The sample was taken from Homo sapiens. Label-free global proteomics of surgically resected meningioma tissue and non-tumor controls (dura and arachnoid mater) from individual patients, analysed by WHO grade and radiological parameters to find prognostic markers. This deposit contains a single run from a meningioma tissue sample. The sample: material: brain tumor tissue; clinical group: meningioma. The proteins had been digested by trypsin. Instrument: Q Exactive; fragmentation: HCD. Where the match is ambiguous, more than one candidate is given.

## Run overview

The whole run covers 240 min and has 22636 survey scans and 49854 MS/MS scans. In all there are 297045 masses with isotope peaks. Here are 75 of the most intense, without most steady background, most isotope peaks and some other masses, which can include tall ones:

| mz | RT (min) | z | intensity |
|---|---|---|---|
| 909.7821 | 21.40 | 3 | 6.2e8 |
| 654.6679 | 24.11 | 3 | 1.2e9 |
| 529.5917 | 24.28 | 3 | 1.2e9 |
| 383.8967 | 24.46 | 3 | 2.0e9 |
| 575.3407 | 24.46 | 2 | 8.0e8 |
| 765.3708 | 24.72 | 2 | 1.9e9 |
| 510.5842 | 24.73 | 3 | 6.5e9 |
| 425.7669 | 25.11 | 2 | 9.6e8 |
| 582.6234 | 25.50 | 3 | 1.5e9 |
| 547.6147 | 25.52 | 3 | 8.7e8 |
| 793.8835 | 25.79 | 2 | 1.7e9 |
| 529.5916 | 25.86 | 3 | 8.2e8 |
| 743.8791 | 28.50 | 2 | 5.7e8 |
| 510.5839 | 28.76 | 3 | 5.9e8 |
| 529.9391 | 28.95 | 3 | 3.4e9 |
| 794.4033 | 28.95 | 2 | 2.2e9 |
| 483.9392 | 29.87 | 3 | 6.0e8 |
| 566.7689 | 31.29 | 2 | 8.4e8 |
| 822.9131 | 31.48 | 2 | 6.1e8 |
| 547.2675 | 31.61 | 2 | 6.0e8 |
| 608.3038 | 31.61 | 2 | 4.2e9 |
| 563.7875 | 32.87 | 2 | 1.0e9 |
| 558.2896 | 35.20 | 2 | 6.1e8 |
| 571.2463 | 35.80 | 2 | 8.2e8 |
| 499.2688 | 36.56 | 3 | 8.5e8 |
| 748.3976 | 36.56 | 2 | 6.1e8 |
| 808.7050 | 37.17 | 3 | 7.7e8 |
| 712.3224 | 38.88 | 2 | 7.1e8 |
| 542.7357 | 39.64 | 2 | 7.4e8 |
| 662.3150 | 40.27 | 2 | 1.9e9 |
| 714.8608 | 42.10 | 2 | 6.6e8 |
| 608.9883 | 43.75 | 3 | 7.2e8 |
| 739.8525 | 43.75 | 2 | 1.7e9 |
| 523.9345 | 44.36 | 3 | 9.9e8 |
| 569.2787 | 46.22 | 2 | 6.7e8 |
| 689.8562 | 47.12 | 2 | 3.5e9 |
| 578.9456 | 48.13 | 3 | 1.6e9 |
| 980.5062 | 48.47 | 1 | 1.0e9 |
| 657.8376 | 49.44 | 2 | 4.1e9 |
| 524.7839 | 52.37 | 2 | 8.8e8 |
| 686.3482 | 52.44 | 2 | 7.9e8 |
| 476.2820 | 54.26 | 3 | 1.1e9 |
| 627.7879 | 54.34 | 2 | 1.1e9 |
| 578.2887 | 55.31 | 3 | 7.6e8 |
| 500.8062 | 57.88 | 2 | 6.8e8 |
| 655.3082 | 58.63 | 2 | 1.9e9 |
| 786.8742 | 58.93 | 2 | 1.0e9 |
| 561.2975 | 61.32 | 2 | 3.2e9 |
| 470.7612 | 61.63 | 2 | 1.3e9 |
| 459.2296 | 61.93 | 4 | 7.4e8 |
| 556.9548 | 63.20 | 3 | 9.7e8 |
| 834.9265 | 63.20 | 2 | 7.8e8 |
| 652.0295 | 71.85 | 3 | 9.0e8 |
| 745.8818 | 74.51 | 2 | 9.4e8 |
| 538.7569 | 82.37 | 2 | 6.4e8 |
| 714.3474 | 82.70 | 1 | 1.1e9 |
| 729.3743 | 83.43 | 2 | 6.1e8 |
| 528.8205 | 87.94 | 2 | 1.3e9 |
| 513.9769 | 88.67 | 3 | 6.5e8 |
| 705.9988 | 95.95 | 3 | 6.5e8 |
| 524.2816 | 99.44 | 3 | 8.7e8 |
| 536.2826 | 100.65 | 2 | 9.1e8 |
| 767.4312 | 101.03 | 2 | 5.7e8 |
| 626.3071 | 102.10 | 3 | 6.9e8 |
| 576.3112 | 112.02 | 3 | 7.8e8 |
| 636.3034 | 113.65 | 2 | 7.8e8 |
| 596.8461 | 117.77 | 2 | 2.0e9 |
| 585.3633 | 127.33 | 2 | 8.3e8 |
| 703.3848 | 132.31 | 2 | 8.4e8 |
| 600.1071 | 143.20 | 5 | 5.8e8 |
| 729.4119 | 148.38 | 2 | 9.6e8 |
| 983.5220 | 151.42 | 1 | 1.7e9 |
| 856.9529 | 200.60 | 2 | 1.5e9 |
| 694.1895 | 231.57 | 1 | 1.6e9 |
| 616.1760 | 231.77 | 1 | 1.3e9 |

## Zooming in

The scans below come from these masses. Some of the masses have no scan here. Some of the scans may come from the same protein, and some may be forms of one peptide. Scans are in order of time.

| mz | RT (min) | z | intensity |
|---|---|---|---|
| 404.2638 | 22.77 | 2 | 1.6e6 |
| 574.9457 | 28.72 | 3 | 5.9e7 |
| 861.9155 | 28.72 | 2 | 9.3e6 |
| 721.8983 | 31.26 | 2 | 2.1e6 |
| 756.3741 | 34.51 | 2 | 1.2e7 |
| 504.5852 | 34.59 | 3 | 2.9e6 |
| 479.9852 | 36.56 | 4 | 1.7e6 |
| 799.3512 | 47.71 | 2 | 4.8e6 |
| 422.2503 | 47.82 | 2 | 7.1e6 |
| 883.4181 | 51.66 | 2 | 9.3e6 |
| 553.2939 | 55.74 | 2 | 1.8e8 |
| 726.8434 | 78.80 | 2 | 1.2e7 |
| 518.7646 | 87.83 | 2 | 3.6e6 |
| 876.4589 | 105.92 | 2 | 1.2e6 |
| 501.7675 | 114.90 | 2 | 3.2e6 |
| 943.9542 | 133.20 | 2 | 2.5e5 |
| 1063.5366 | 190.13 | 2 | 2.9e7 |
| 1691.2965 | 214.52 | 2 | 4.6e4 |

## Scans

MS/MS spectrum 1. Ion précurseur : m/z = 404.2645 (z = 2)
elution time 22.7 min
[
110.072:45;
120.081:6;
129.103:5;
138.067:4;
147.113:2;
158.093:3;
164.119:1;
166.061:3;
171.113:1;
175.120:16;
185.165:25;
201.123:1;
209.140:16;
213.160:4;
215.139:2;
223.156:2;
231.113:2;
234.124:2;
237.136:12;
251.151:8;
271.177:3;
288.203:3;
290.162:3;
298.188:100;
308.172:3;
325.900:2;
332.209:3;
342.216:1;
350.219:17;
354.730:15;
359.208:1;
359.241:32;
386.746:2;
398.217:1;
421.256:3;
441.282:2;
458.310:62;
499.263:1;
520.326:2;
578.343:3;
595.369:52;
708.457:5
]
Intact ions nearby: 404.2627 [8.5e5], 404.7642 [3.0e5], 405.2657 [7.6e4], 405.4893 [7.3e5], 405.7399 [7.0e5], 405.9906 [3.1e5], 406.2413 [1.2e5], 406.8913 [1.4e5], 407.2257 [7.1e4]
Explained peaks:
110.072: Imm-H
158.093: y1-17
171.113: int. VA
175.120: y1
185.165: a2
209.140: int. HV-28
213.160: b2
223.156: int. LH-28
237.136: int. HV
251.151: int. LH
271.177: y2-17
288.203: y2
298.188: y5(2+)
308.172: int. HVA
332.209: b3-18
342.216: y3-17
350.219: b3
354.730: y6(2+)
359.241: y3
421.256: int. LHVA
441.282: y4-17
458.310: y4
520.326: b5
578.343: y5-17
595.369: y5
708.457: y6
What it could be:
1. VLHVALR, high
From: Glucose-6-phosphate isomerase (GPI, P06744)

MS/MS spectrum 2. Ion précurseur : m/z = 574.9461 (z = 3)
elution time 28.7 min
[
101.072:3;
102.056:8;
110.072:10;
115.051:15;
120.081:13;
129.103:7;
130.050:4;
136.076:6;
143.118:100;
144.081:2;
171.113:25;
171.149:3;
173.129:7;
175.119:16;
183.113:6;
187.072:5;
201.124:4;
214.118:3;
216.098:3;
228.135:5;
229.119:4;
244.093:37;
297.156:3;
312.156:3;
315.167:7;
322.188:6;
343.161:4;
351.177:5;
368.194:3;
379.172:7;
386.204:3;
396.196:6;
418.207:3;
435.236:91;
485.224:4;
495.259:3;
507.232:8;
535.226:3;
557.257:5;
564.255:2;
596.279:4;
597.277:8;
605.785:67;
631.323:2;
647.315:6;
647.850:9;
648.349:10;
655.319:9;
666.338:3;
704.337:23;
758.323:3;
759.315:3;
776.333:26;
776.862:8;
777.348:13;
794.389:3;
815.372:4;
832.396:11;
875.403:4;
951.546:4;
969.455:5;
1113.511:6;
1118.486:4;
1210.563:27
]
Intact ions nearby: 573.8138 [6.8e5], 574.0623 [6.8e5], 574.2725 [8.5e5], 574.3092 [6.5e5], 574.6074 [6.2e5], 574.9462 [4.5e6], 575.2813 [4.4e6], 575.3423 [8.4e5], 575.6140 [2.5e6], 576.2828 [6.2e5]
Explained peaks:
101.072: Imm-Q
102.056: Imm-E
110.072: Imm-H
115.051: int. GG
136.076: Imm-Y
143.118: a2
171.113: b2
175.119: y1
187.072: int. GE
201.124: int. EV-28
228.135: b3
229.119: int. EV
244.093: int. GGE
343.161: int. GGEV
379.172: int. PGSH
418.207: y3-17
435.236: y3
495.259: b6-18
507.232: int. PGSHQ
557.257: y10(2+)
564.255: int. PGSHQG
597.277: y11-17(2+)
605.785: y11(2+)
647.315: y5
655.319: y12(2+)
704.337: y6
776.862: y15(2+)
815.372: y7-17
832.396: y7
969.455: y8
1113.511: y10
1210.563: y11
What it could be:
1. GLGGEVPGSHQGPDPYR, high
From: Transmembrane protein 205 (TMEM205, Q6UW68)

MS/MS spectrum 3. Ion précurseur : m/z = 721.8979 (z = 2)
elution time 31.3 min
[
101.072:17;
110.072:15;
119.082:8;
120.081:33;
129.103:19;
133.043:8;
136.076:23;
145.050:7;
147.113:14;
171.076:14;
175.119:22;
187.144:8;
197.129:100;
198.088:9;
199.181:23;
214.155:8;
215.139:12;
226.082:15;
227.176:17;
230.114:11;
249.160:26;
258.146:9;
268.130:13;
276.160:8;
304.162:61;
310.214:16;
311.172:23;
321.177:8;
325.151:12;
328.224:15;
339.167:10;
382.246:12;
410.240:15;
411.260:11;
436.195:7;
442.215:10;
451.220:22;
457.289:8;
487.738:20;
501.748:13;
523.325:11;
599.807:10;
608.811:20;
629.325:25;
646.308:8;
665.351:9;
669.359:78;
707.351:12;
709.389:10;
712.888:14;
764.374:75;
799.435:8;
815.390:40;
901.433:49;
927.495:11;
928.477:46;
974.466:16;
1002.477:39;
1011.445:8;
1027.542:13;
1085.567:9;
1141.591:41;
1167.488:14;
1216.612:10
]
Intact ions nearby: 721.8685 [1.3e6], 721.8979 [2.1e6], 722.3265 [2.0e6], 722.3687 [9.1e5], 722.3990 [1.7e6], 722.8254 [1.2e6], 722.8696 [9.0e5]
Explained peaks:
110.072: Imm-H
133.043: Imm-C(cam)
175.119: y1
199.181: a2
227.176: b2
230.114: int. GTA
310.214: b3-18
328.224: b3
410.240: b8-18(2+)
436.195: y3
442.215: y8-18(2+)
451.220: y8(2+)
501.748: y9(2+)
599.807: y11-18(2+)
608.811: y11(2+)
665.351: y12(2+)
707.351: y6
712.888: parent-18(2+)
764.374: y7
901.433: y8
1002.477: y9
1216.612: y11
What it could be:
1. ILTLTHGTAVC[Carbamidomethyl]TR, high
From: Fatty acid-binding protein, heart (FABP3, P05413)

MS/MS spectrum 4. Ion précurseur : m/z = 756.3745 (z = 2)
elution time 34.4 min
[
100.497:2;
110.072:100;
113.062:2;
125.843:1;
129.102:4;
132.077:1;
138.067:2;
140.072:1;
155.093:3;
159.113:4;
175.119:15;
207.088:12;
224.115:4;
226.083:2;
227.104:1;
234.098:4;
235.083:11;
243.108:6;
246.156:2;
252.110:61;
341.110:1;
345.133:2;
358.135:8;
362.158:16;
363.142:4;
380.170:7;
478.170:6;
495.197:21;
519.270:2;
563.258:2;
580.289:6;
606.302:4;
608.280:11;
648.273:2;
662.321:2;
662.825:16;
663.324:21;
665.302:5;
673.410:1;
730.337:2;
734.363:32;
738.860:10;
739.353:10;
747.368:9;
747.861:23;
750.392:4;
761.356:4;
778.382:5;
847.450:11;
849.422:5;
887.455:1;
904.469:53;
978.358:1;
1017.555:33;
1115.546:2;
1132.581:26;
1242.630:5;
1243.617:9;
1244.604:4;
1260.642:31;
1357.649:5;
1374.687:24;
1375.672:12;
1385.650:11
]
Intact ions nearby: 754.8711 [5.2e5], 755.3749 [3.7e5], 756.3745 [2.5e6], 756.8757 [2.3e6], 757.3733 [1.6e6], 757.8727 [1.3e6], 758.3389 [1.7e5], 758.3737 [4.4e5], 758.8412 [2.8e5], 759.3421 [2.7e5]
Explained peaks:
110.072: Imm-H
175.119: y1
224.115: a2
234.098: b2-18
235.083: b2-17
243.108: int. NQ
246.156: y2
252.110: b2
358.135: int. NQD
362.158: b3-18
363.142: b3-17
380.170: b3
478.170: b4-17
495.197: b4
519.270: y4
580.289: a5
606.302: y5
608.280: b5
648.273: b6-17
663.324: y6
665.302: b6
734.363: y7
747.368: parent-18(2+)
747.861: parent-17(2+)
750.392: a7
761.356: b7-17
778.382: b7
847.450: y8
849.422: b8
904.469: y9
1017.555: y10
1115.546: y11-17
1132.581: y11
1242.630: y12-18
1243.617: y12-17
1260.642: y12
1357.649: y13-17
1374.687: y13
What it could be:
1. HNQDLGLAGSC[Carbamidomethyl]LAR, high
From: Collagen alpha-2(IV) chain (COL4A2, P08572)

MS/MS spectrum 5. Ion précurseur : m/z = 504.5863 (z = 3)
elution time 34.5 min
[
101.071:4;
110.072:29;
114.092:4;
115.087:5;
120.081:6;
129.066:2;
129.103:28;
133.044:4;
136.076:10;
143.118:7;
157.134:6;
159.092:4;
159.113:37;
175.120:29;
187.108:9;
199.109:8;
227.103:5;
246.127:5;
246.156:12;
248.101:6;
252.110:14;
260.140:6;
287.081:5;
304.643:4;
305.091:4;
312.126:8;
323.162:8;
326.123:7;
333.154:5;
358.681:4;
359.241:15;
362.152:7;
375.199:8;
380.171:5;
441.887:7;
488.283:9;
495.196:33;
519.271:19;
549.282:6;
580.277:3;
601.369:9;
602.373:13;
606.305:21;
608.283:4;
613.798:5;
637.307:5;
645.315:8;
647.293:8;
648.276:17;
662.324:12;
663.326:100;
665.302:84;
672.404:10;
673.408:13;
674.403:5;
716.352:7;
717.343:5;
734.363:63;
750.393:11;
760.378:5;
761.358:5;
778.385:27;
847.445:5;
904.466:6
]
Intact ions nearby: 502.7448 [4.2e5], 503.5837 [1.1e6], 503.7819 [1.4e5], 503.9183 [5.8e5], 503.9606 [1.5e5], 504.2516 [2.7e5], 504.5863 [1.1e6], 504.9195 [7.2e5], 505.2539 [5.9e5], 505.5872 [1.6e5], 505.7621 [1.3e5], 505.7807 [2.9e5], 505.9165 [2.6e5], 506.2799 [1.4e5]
The same neutral mass as scan 4, at another charge and at about the same time. The peaks in common include scan 4's y1, y2, y4, y5, y6, y7, y8 and y9.
Explained peaks:
101.071: Imm-Q
110.072: Imm-H
129.066: int. AG
133.044: Imm-C(cam)
175.120: y1
246.156: y2
248.101: b4(2+)
252.110: b2
260.140: y4(2+)
287.081: int. GSC[Carbamidomethyl]-18
304.643: b5(2+)
305.091: int. GSC[Carbamidomethyl]
323.162: y6-18(2+)
333.154: b6(2+)
358.681: y7-18(2+)
359.241: y3
380.171: b3
495.196: b4
519.271: y4
606.305: y5
608.283: b5
637.307: a6
645.315: y6-18
647.293: b6-18
648.276: b6-17
663.326: y6
665.302: b6
716.352: y7-18
717.343: y7-17
734.363: y7
750.393: a7
760.378: b7-18
761.358: b7-17
778.385: b7
847.445: y8
904.466: y9
What it could be:
1. HNQDLGLAGSC[Carbamidomethyl]LAR, high
From: Collagen alpha-2(IV) chain (COL4A2, P08572)

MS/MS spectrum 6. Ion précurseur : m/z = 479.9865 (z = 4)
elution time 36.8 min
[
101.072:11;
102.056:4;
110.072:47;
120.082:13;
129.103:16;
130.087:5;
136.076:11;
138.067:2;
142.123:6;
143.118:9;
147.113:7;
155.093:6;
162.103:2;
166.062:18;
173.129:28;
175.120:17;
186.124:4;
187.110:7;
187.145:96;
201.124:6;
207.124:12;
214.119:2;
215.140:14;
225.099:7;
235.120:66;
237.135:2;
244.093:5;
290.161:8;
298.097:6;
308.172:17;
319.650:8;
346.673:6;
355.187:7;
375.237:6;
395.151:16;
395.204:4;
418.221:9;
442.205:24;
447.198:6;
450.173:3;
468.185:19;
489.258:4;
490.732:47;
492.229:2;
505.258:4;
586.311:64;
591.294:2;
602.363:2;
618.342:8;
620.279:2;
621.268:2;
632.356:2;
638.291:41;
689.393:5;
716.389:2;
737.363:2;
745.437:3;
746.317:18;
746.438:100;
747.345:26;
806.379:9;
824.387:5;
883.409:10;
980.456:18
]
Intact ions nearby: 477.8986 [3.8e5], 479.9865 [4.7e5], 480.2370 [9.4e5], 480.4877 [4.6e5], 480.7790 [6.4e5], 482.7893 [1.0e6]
Explained peaks:
101.072: Imm-Q
110.072: Imm-H
143.118: a2
175.120: y1
290.161: b3-18
308.172: b3
319.650: b6(2+)
395.151: int. PHC[Carbamidomethyl]
395.204: b4
418.221: y3
442.205: y7(2+)
468.185: int. HSQD
489.258: y4
490.732: y8(2+)
505.258: b5-18
586.311: y5
620.279: b6-18
621.268: b6-17
638.291: b6
737.363: b7
806.379: b8-18
824.387: b8
883.409: y7
980.456: y8
What it could be:
1. AVHSQDVSIPHC[Carbamidomethyl]PAGWR, high
From: Collagen alpha-2(IV) chain (COL4A2, P08572)

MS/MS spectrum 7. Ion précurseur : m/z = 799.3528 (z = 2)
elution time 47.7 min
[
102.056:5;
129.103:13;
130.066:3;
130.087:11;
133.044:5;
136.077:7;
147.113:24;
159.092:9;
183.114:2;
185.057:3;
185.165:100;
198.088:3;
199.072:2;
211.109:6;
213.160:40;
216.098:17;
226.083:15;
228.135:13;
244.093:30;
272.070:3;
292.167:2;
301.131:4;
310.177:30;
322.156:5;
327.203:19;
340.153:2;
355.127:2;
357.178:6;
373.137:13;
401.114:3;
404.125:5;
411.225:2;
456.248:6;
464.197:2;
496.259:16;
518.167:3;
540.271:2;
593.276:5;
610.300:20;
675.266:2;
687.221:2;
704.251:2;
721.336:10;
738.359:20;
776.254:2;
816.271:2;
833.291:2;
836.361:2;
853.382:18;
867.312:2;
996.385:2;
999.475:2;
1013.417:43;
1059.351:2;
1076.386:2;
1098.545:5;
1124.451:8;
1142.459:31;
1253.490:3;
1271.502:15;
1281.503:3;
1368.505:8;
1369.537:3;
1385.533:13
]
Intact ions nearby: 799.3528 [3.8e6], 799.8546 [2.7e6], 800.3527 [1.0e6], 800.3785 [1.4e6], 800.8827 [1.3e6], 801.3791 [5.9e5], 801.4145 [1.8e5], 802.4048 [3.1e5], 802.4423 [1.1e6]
Explained peaks:
102.056: Imm-E
129.103: y1-18
130.087: y1-17
133.044: Imm-C(cam)
136.077: Imm-Y
147.113: y1
159.092: Imm-W
185.165: a2
213.160: b2
216.098: int. NE-28
226.083: int. NE-18
228.135: int. LN
244.093: int. NE
292.167: y2-18
301.131: int. NW
310.177: y2
327.203: b3
355.127: int. NEE-18
357.178: int. LNE
373.137: int. NEE
404.125: int. C[Carbamidomethyl]DQ
456.248: b4
464.197: int. NWY
496.259: y3
518.167: int. C[Carbamidomethyl]DQN
593.276: y4-17
610.300: y4
721.336: y5-17
738.359: y5
836.361: y6-17
853.382: y6
996.385: y7-17
1013.417: y7
1124.451: y8-18
1142.459: y8
1253.490: y9-18
1271.502: y9
1385.533: y10
What it could be:
1. VLNEEC[Carbamidomethyl]DQNWYK, high
From: Growth factor receptor-bound protein 2 (GRB2, P62993)

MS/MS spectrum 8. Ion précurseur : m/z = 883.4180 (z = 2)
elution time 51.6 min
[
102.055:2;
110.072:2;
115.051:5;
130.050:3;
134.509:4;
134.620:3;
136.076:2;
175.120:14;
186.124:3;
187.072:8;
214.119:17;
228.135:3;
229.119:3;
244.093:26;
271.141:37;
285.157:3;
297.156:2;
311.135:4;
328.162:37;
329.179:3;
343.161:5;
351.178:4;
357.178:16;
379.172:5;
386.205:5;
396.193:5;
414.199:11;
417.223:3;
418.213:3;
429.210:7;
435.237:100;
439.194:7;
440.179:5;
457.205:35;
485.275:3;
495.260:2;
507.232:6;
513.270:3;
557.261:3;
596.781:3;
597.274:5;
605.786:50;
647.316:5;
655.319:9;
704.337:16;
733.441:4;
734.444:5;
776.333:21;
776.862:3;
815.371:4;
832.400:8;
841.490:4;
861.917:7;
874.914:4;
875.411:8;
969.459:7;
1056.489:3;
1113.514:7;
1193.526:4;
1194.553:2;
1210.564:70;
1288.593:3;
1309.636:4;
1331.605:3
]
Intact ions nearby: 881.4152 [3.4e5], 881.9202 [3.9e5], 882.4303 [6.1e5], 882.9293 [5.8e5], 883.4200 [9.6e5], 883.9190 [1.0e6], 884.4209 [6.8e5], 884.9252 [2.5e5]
Relative to scan 2, the neutral mass is about 43.00 Da heavier. The peaks in common include that scan's y7, y8, y10, y10(2+), y11, y11(2+), y12(2+) and y15(2+). Shifted by that mass: scan 2's b2 to 214.119, b3 to 271.141.
Explained peaks:
102.055: Imm-E
110.072: Imm-H
115.051: int. GG
136.076: Imm-Y
175.120: y1
186.124: a2
187.072: int. GE
214.119: b2
228.135: int. LGG
229.119: int. EV
244.093: int. GGE
271.141: b3
328.162: b4
343.161: int. GGEV
357.178: int. LGGE
379.172: int. PGSH
417.223: y3-18
418.213: y3-17
429.210: a5
435.237: y3
439.194: b5-18
457.205: b5
507.232: int. PGSHQ
557.261: y10(2+)
596.781: y11-18(2+)
597.274: y11-17(2+)
605.786: y11(2+)
647.316: y5
655.319: y12(2+)
704.337: y6
776.862: y15(2+)
815.371: y7-17
832.400: y7
874.914: parent-17(2+)
875.411: parent-17(2+) isotope
969.459: y8
1056.489: y9
1113.514: y10
1210.564: y11
1309.636: y12
1331.605: b14
What it could be:
1. [Carbamyl]-GLGGEVPGSHQGPDPYR, fairly high
From: Transmembrane protein 205 (TMEM205, Q6UW68)

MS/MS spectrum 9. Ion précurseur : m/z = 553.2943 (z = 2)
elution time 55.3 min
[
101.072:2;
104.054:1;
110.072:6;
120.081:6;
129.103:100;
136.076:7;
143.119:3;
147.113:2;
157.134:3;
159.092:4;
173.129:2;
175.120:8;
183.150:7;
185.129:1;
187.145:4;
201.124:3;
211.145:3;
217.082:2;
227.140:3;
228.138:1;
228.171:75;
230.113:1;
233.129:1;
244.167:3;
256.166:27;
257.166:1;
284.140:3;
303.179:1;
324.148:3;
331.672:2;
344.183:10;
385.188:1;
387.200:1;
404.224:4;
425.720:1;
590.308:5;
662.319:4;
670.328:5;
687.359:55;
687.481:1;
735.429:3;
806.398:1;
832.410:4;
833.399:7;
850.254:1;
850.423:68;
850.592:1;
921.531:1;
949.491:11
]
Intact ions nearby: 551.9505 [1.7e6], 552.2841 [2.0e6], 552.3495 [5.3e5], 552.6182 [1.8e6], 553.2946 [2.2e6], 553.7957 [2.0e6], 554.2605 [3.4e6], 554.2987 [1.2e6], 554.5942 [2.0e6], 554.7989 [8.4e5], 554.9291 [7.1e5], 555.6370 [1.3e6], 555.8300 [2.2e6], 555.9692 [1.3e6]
Explained peaks: no assignments
What it could be: unassigned

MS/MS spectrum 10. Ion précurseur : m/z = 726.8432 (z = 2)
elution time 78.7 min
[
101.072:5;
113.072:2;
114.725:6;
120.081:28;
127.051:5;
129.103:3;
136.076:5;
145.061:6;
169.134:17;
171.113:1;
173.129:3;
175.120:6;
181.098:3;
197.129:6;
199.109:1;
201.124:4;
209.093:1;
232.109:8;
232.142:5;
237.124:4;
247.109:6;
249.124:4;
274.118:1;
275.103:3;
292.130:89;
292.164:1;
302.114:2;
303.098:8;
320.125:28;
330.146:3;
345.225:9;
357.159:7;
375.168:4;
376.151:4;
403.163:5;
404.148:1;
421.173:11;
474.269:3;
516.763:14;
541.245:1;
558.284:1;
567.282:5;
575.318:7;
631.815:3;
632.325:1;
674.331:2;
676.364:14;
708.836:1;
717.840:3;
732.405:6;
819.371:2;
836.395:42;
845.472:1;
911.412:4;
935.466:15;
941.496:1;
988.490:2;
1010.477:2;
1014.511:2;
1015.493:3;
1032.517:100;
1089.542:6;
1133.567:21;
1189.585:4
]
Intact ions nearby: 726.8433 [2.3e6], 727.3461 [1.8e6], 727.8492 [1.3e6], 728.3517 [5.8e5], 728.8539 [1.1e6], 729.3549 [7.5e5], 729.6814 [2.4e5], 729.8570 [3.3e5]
Explained peaks:
120.081: Imm-F
145.061: a1
169.134: int. PV-28
171.113: int. LG
175.120: y1
181.098: int. TP-18
197.129: int. PV
199.109: int. TP
232.142: y2
249.124: int. FT
292.130: a2
302.114: b2-18
320.125: b2
345.225: y3
357.159: int. PVC[Carbamidomethyl]
403.163: b3-18
421.173: b3
474.269: y4
516.763: y9(2+)
567.282: y10(2+)
575.318: y5
631.815: y11-18(2+)
676.364: y6
717.840: parent-18(2+)
819.371: y7-17
836.395: y7
935.466: y8
1014.511: y9-18
1015.493: y9-17
1032.517: y9
1133.567: y10
What it could be:
1. [Carbamidomethyl]-DFTPVC[Carbamidomethyl]TTELGR, low
2. D[Carbamidomethyl]FTPVC[Carbamidomethyl]TTELGR, very low
Positional isomers that this scan does not fully resolve.
From: Peroxiredoxin-6 (PRDX6, P30041), if the peptide is right

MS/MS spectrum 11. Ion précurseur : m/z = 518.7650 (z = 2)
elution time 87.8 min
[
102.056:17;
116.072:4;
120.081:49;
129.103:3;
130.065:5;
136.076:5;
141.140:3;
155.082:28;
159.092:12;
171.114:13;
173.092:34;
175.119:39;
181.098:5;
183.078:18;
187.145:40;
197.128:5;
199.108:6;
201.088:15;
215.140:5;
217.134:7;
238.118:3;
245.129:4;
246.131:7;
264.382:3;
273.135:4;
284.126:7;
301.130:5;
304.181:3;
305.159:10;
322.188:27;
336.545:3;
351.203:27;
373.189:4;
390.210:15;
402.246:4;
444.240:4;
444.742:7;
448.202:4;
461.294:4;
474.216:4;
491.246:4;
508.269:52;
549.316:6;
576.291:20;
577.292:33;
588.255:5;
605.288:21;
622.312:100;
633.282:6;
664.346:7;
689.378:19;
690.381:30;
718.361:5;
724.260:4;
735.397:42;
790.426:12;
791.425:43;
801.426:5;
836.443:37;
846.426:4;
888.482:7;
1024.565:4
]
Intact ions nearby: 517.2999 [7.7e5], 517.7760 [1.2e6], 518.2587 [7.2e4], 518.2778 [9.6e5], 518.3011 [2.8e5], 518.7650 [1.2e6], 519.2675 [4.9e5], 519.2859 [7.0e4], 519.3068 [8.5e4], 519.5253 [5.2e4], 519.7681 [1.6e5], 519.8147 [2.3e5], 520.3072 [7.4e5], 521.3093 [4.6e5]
Explained peaks:
102.056: a1
120.081: Imm-F
159.092: Imm-W
173.092: a2
175.119: y1
183.078: b2-18
187.145: int. TL-28
197.128: int. TL-18
201.088: b2
215.140: int. TL
273.135: int. NW-28
284.126: b3-18
301.130: int. NW
305.159: y2-17
322.188: y2
448.202: int. NWF
491.246: y3-17
508.269: y3
605.288: y4-17
622.312: y4
735.397: y5
836.443: y6
What it could be:
1. EATLNWFR, high
From: Inorganic pyrophosphatase 2, mitochondrial (PPA2, Q9H2U2)

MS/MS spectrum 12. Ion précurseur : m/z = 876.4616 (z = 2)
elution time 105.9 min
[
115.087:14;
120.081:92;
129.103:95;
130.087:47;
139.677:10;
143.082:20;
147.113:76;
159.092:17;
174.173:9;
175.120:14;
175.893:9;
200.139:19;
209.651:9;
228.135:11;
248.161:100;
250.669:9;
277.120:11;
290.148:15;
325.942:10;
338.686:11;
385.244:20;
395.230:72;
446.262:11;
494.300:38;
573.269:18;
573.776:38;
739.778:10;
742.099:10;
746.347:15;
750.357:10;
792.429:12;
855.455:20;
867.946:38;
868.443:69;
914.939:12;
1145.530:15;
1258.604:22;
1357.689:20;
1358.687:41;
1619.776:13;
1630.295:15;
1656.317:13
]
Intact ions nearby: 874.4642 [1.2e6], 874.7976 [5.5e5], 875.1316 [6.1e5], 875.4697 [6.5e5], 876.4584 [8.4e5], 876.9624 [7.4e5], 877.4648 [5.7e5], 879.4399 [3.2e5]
Explained peaks:
115.087: a1
120.081: Imm-F
129.103: y1-18
130.087: y1-17
143.082: b1
147.113: y1
248.161: y2
277.120: int. FE
290.148: b2
395.230: y3
494.300: y4
573.269: b10(2+)
746.347: b6
867.946: parent-17(2+)
868.443: parent-17(2+) isotope
1145.530: b10
1258.604: b11
1357.689: b12
What it could be:
1. [Carbamyl]-VFEGNRPTNSIVFTK, fairly high
From: Glucose-6-phosphate isomerase (GPI, P06744)

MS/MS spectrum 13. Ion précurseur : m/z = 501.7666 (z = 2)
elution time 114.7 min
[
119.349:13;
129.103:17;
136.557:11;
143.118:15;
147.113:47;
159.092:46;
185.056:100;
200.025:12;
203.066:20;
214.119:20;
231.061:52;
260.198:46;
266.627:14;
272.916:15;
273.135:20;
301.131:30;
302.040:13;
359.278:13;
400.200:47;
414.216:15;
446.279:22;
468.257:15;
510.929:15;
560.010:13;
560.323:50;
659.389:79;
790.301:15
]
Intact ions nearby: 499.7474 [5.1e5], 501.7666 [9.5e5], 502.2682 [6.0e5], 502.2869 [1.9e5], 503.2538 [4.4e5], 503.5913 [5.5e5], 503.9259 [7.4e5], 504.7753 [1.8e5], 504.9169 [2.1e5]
Explained peaks:
129.103: y1-18
147.113: y1
159.092: Imm-W
203.066: a2
214.119: int. VN
231.061: b2
260.198: y2
273.135: int. NW-28
301.131: int. NW
400.200: int. VNW
414.216: int. NWL
446.279: y3
560.323: y4
659.389: y5
What it could be:
1. DDIVNWLK, high
From: Protein disulfide-isomerase (P4HB, P07237)

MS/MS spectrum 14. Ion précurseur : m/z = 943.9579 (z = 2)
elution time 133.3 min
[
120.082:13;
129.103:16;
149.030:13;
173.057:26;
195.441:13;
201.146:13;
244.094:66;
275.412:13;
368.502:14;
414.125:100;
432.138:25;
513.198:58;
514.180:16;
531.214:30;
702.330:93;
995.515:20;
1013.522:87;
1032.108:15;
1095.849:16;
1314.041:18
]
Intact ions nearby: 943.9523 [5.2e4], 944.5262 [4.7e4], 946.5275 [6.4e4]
Explained peaks:
129.103: y1-18
173.057: b1
414.125: b4-18
432.138: b4
513.198: b5-18
531.214: b5
702.330: y6
995.515: y9-18
1013.522: y9
What it could be:
1. [Carbamidomethyl]-DGDSVMVLPTIPEEEAK, very low
From: Peroxiredoxin-6 (PRDX6, P30041), if the peptide is right

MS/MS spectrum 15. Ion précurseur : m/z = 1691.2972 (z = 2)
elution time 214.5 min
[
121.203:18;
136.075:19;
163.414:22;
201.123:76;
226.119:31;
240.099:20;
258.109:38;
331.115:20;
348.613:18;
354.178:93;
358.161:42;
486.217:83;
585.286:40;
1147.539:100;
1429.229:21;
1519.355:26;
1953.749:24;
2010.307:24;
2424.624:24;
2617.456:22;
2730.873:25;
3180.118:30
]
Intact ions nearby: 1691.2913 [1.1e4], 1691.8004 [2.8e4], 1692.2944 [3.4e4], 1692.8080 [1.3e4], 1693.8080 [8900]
Explained peaks:
136.075: Imm-Y
201.123: a2
226.119: int. PQ
240.099: int. EQ-18
258.109: int. EQ
354.178: int. PQQ
358.161: b3
486.217: b4
585.286: b5
1147.539: y10
What it could be:
1. DIEQVPQQPTYVQALFDFDPQEDGELGFR, low
From: Growth factor receptor-bound protein 2 (GRB2, P62993), if the peptide is right

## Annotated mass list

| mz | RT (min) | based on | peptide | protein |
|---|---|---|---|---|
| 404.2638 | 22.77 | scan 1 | VLHVALR | GPI |
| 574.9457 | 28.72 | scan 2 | GLGGEVPGSHQGPDPYR | TMEM205 |
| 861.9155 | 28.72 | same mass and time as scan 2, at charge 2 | GLGGEVPGSHQGPDPYR | TMEM205 |
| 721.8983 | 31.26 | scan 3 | ILTLTHGTAVC[Carbamidomethyl]TR | FABP3 |
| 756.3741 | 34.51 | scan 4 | HNQDLGLAGSC[Carbamidomethyl]LAR | COL4A2 |
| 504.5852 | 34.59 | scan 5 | HNQDLGLAGSC[Carbamidomethyl]LAR | COL4A2 |
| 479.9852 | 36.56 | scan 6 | AVHSQDVSIPHC[Carbamidomethyl]PAGWR | COL4A2 |
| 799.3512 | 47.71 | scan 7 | VLNEEC[Carbamidomethyl]DQNWYK | GRB2 |
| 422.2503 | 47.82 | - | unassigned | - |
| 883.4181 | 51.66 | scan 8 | [Carbamyl]-GLGGEVPGSHQGPDPYR | TMEM205 |
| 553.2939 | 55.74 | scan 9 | unassigned | - |
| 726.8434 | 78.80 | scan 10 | [Carbamidomethyl]-DFTPVC[Carbamidomethyl]TTELGR (uncertain) | PRDX6, if the peptide is right |
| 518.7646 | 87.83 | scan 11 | EATLNWFR | PPA2 |
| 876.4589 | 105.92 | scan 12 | [Carbamyl]-VFEGNRPTNSIVFTK | GPI |
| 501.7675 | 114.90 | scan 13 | DDIVNWLK | P4HB |
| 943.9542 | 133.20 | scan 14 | [Carbamidomethyl]-DGDSVMVLPTIPEEEAK (only a guess) | PRDX6, if the peptide is right |
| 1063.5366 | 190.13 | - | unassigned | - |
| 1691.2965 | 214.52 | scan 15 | DIEQVPQQPTYVQALFDFDPQEDGELGFR (uncertain) | GRB2, if the peptide is right |

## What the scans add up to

- Scans 1 and 12: 2 peptides of Glucose-6-phosphate isomerase (GPI, P06744). These scans cover residues 98-104 and 467-481 of its 558 residues.
- Scans 4, 5 and 6: 2 peptides of Collagen alpha-2(IV) chain (COL4A2, P08572). These scans cover residues 1527-1540 and 1601-1617 of its 1712 residues.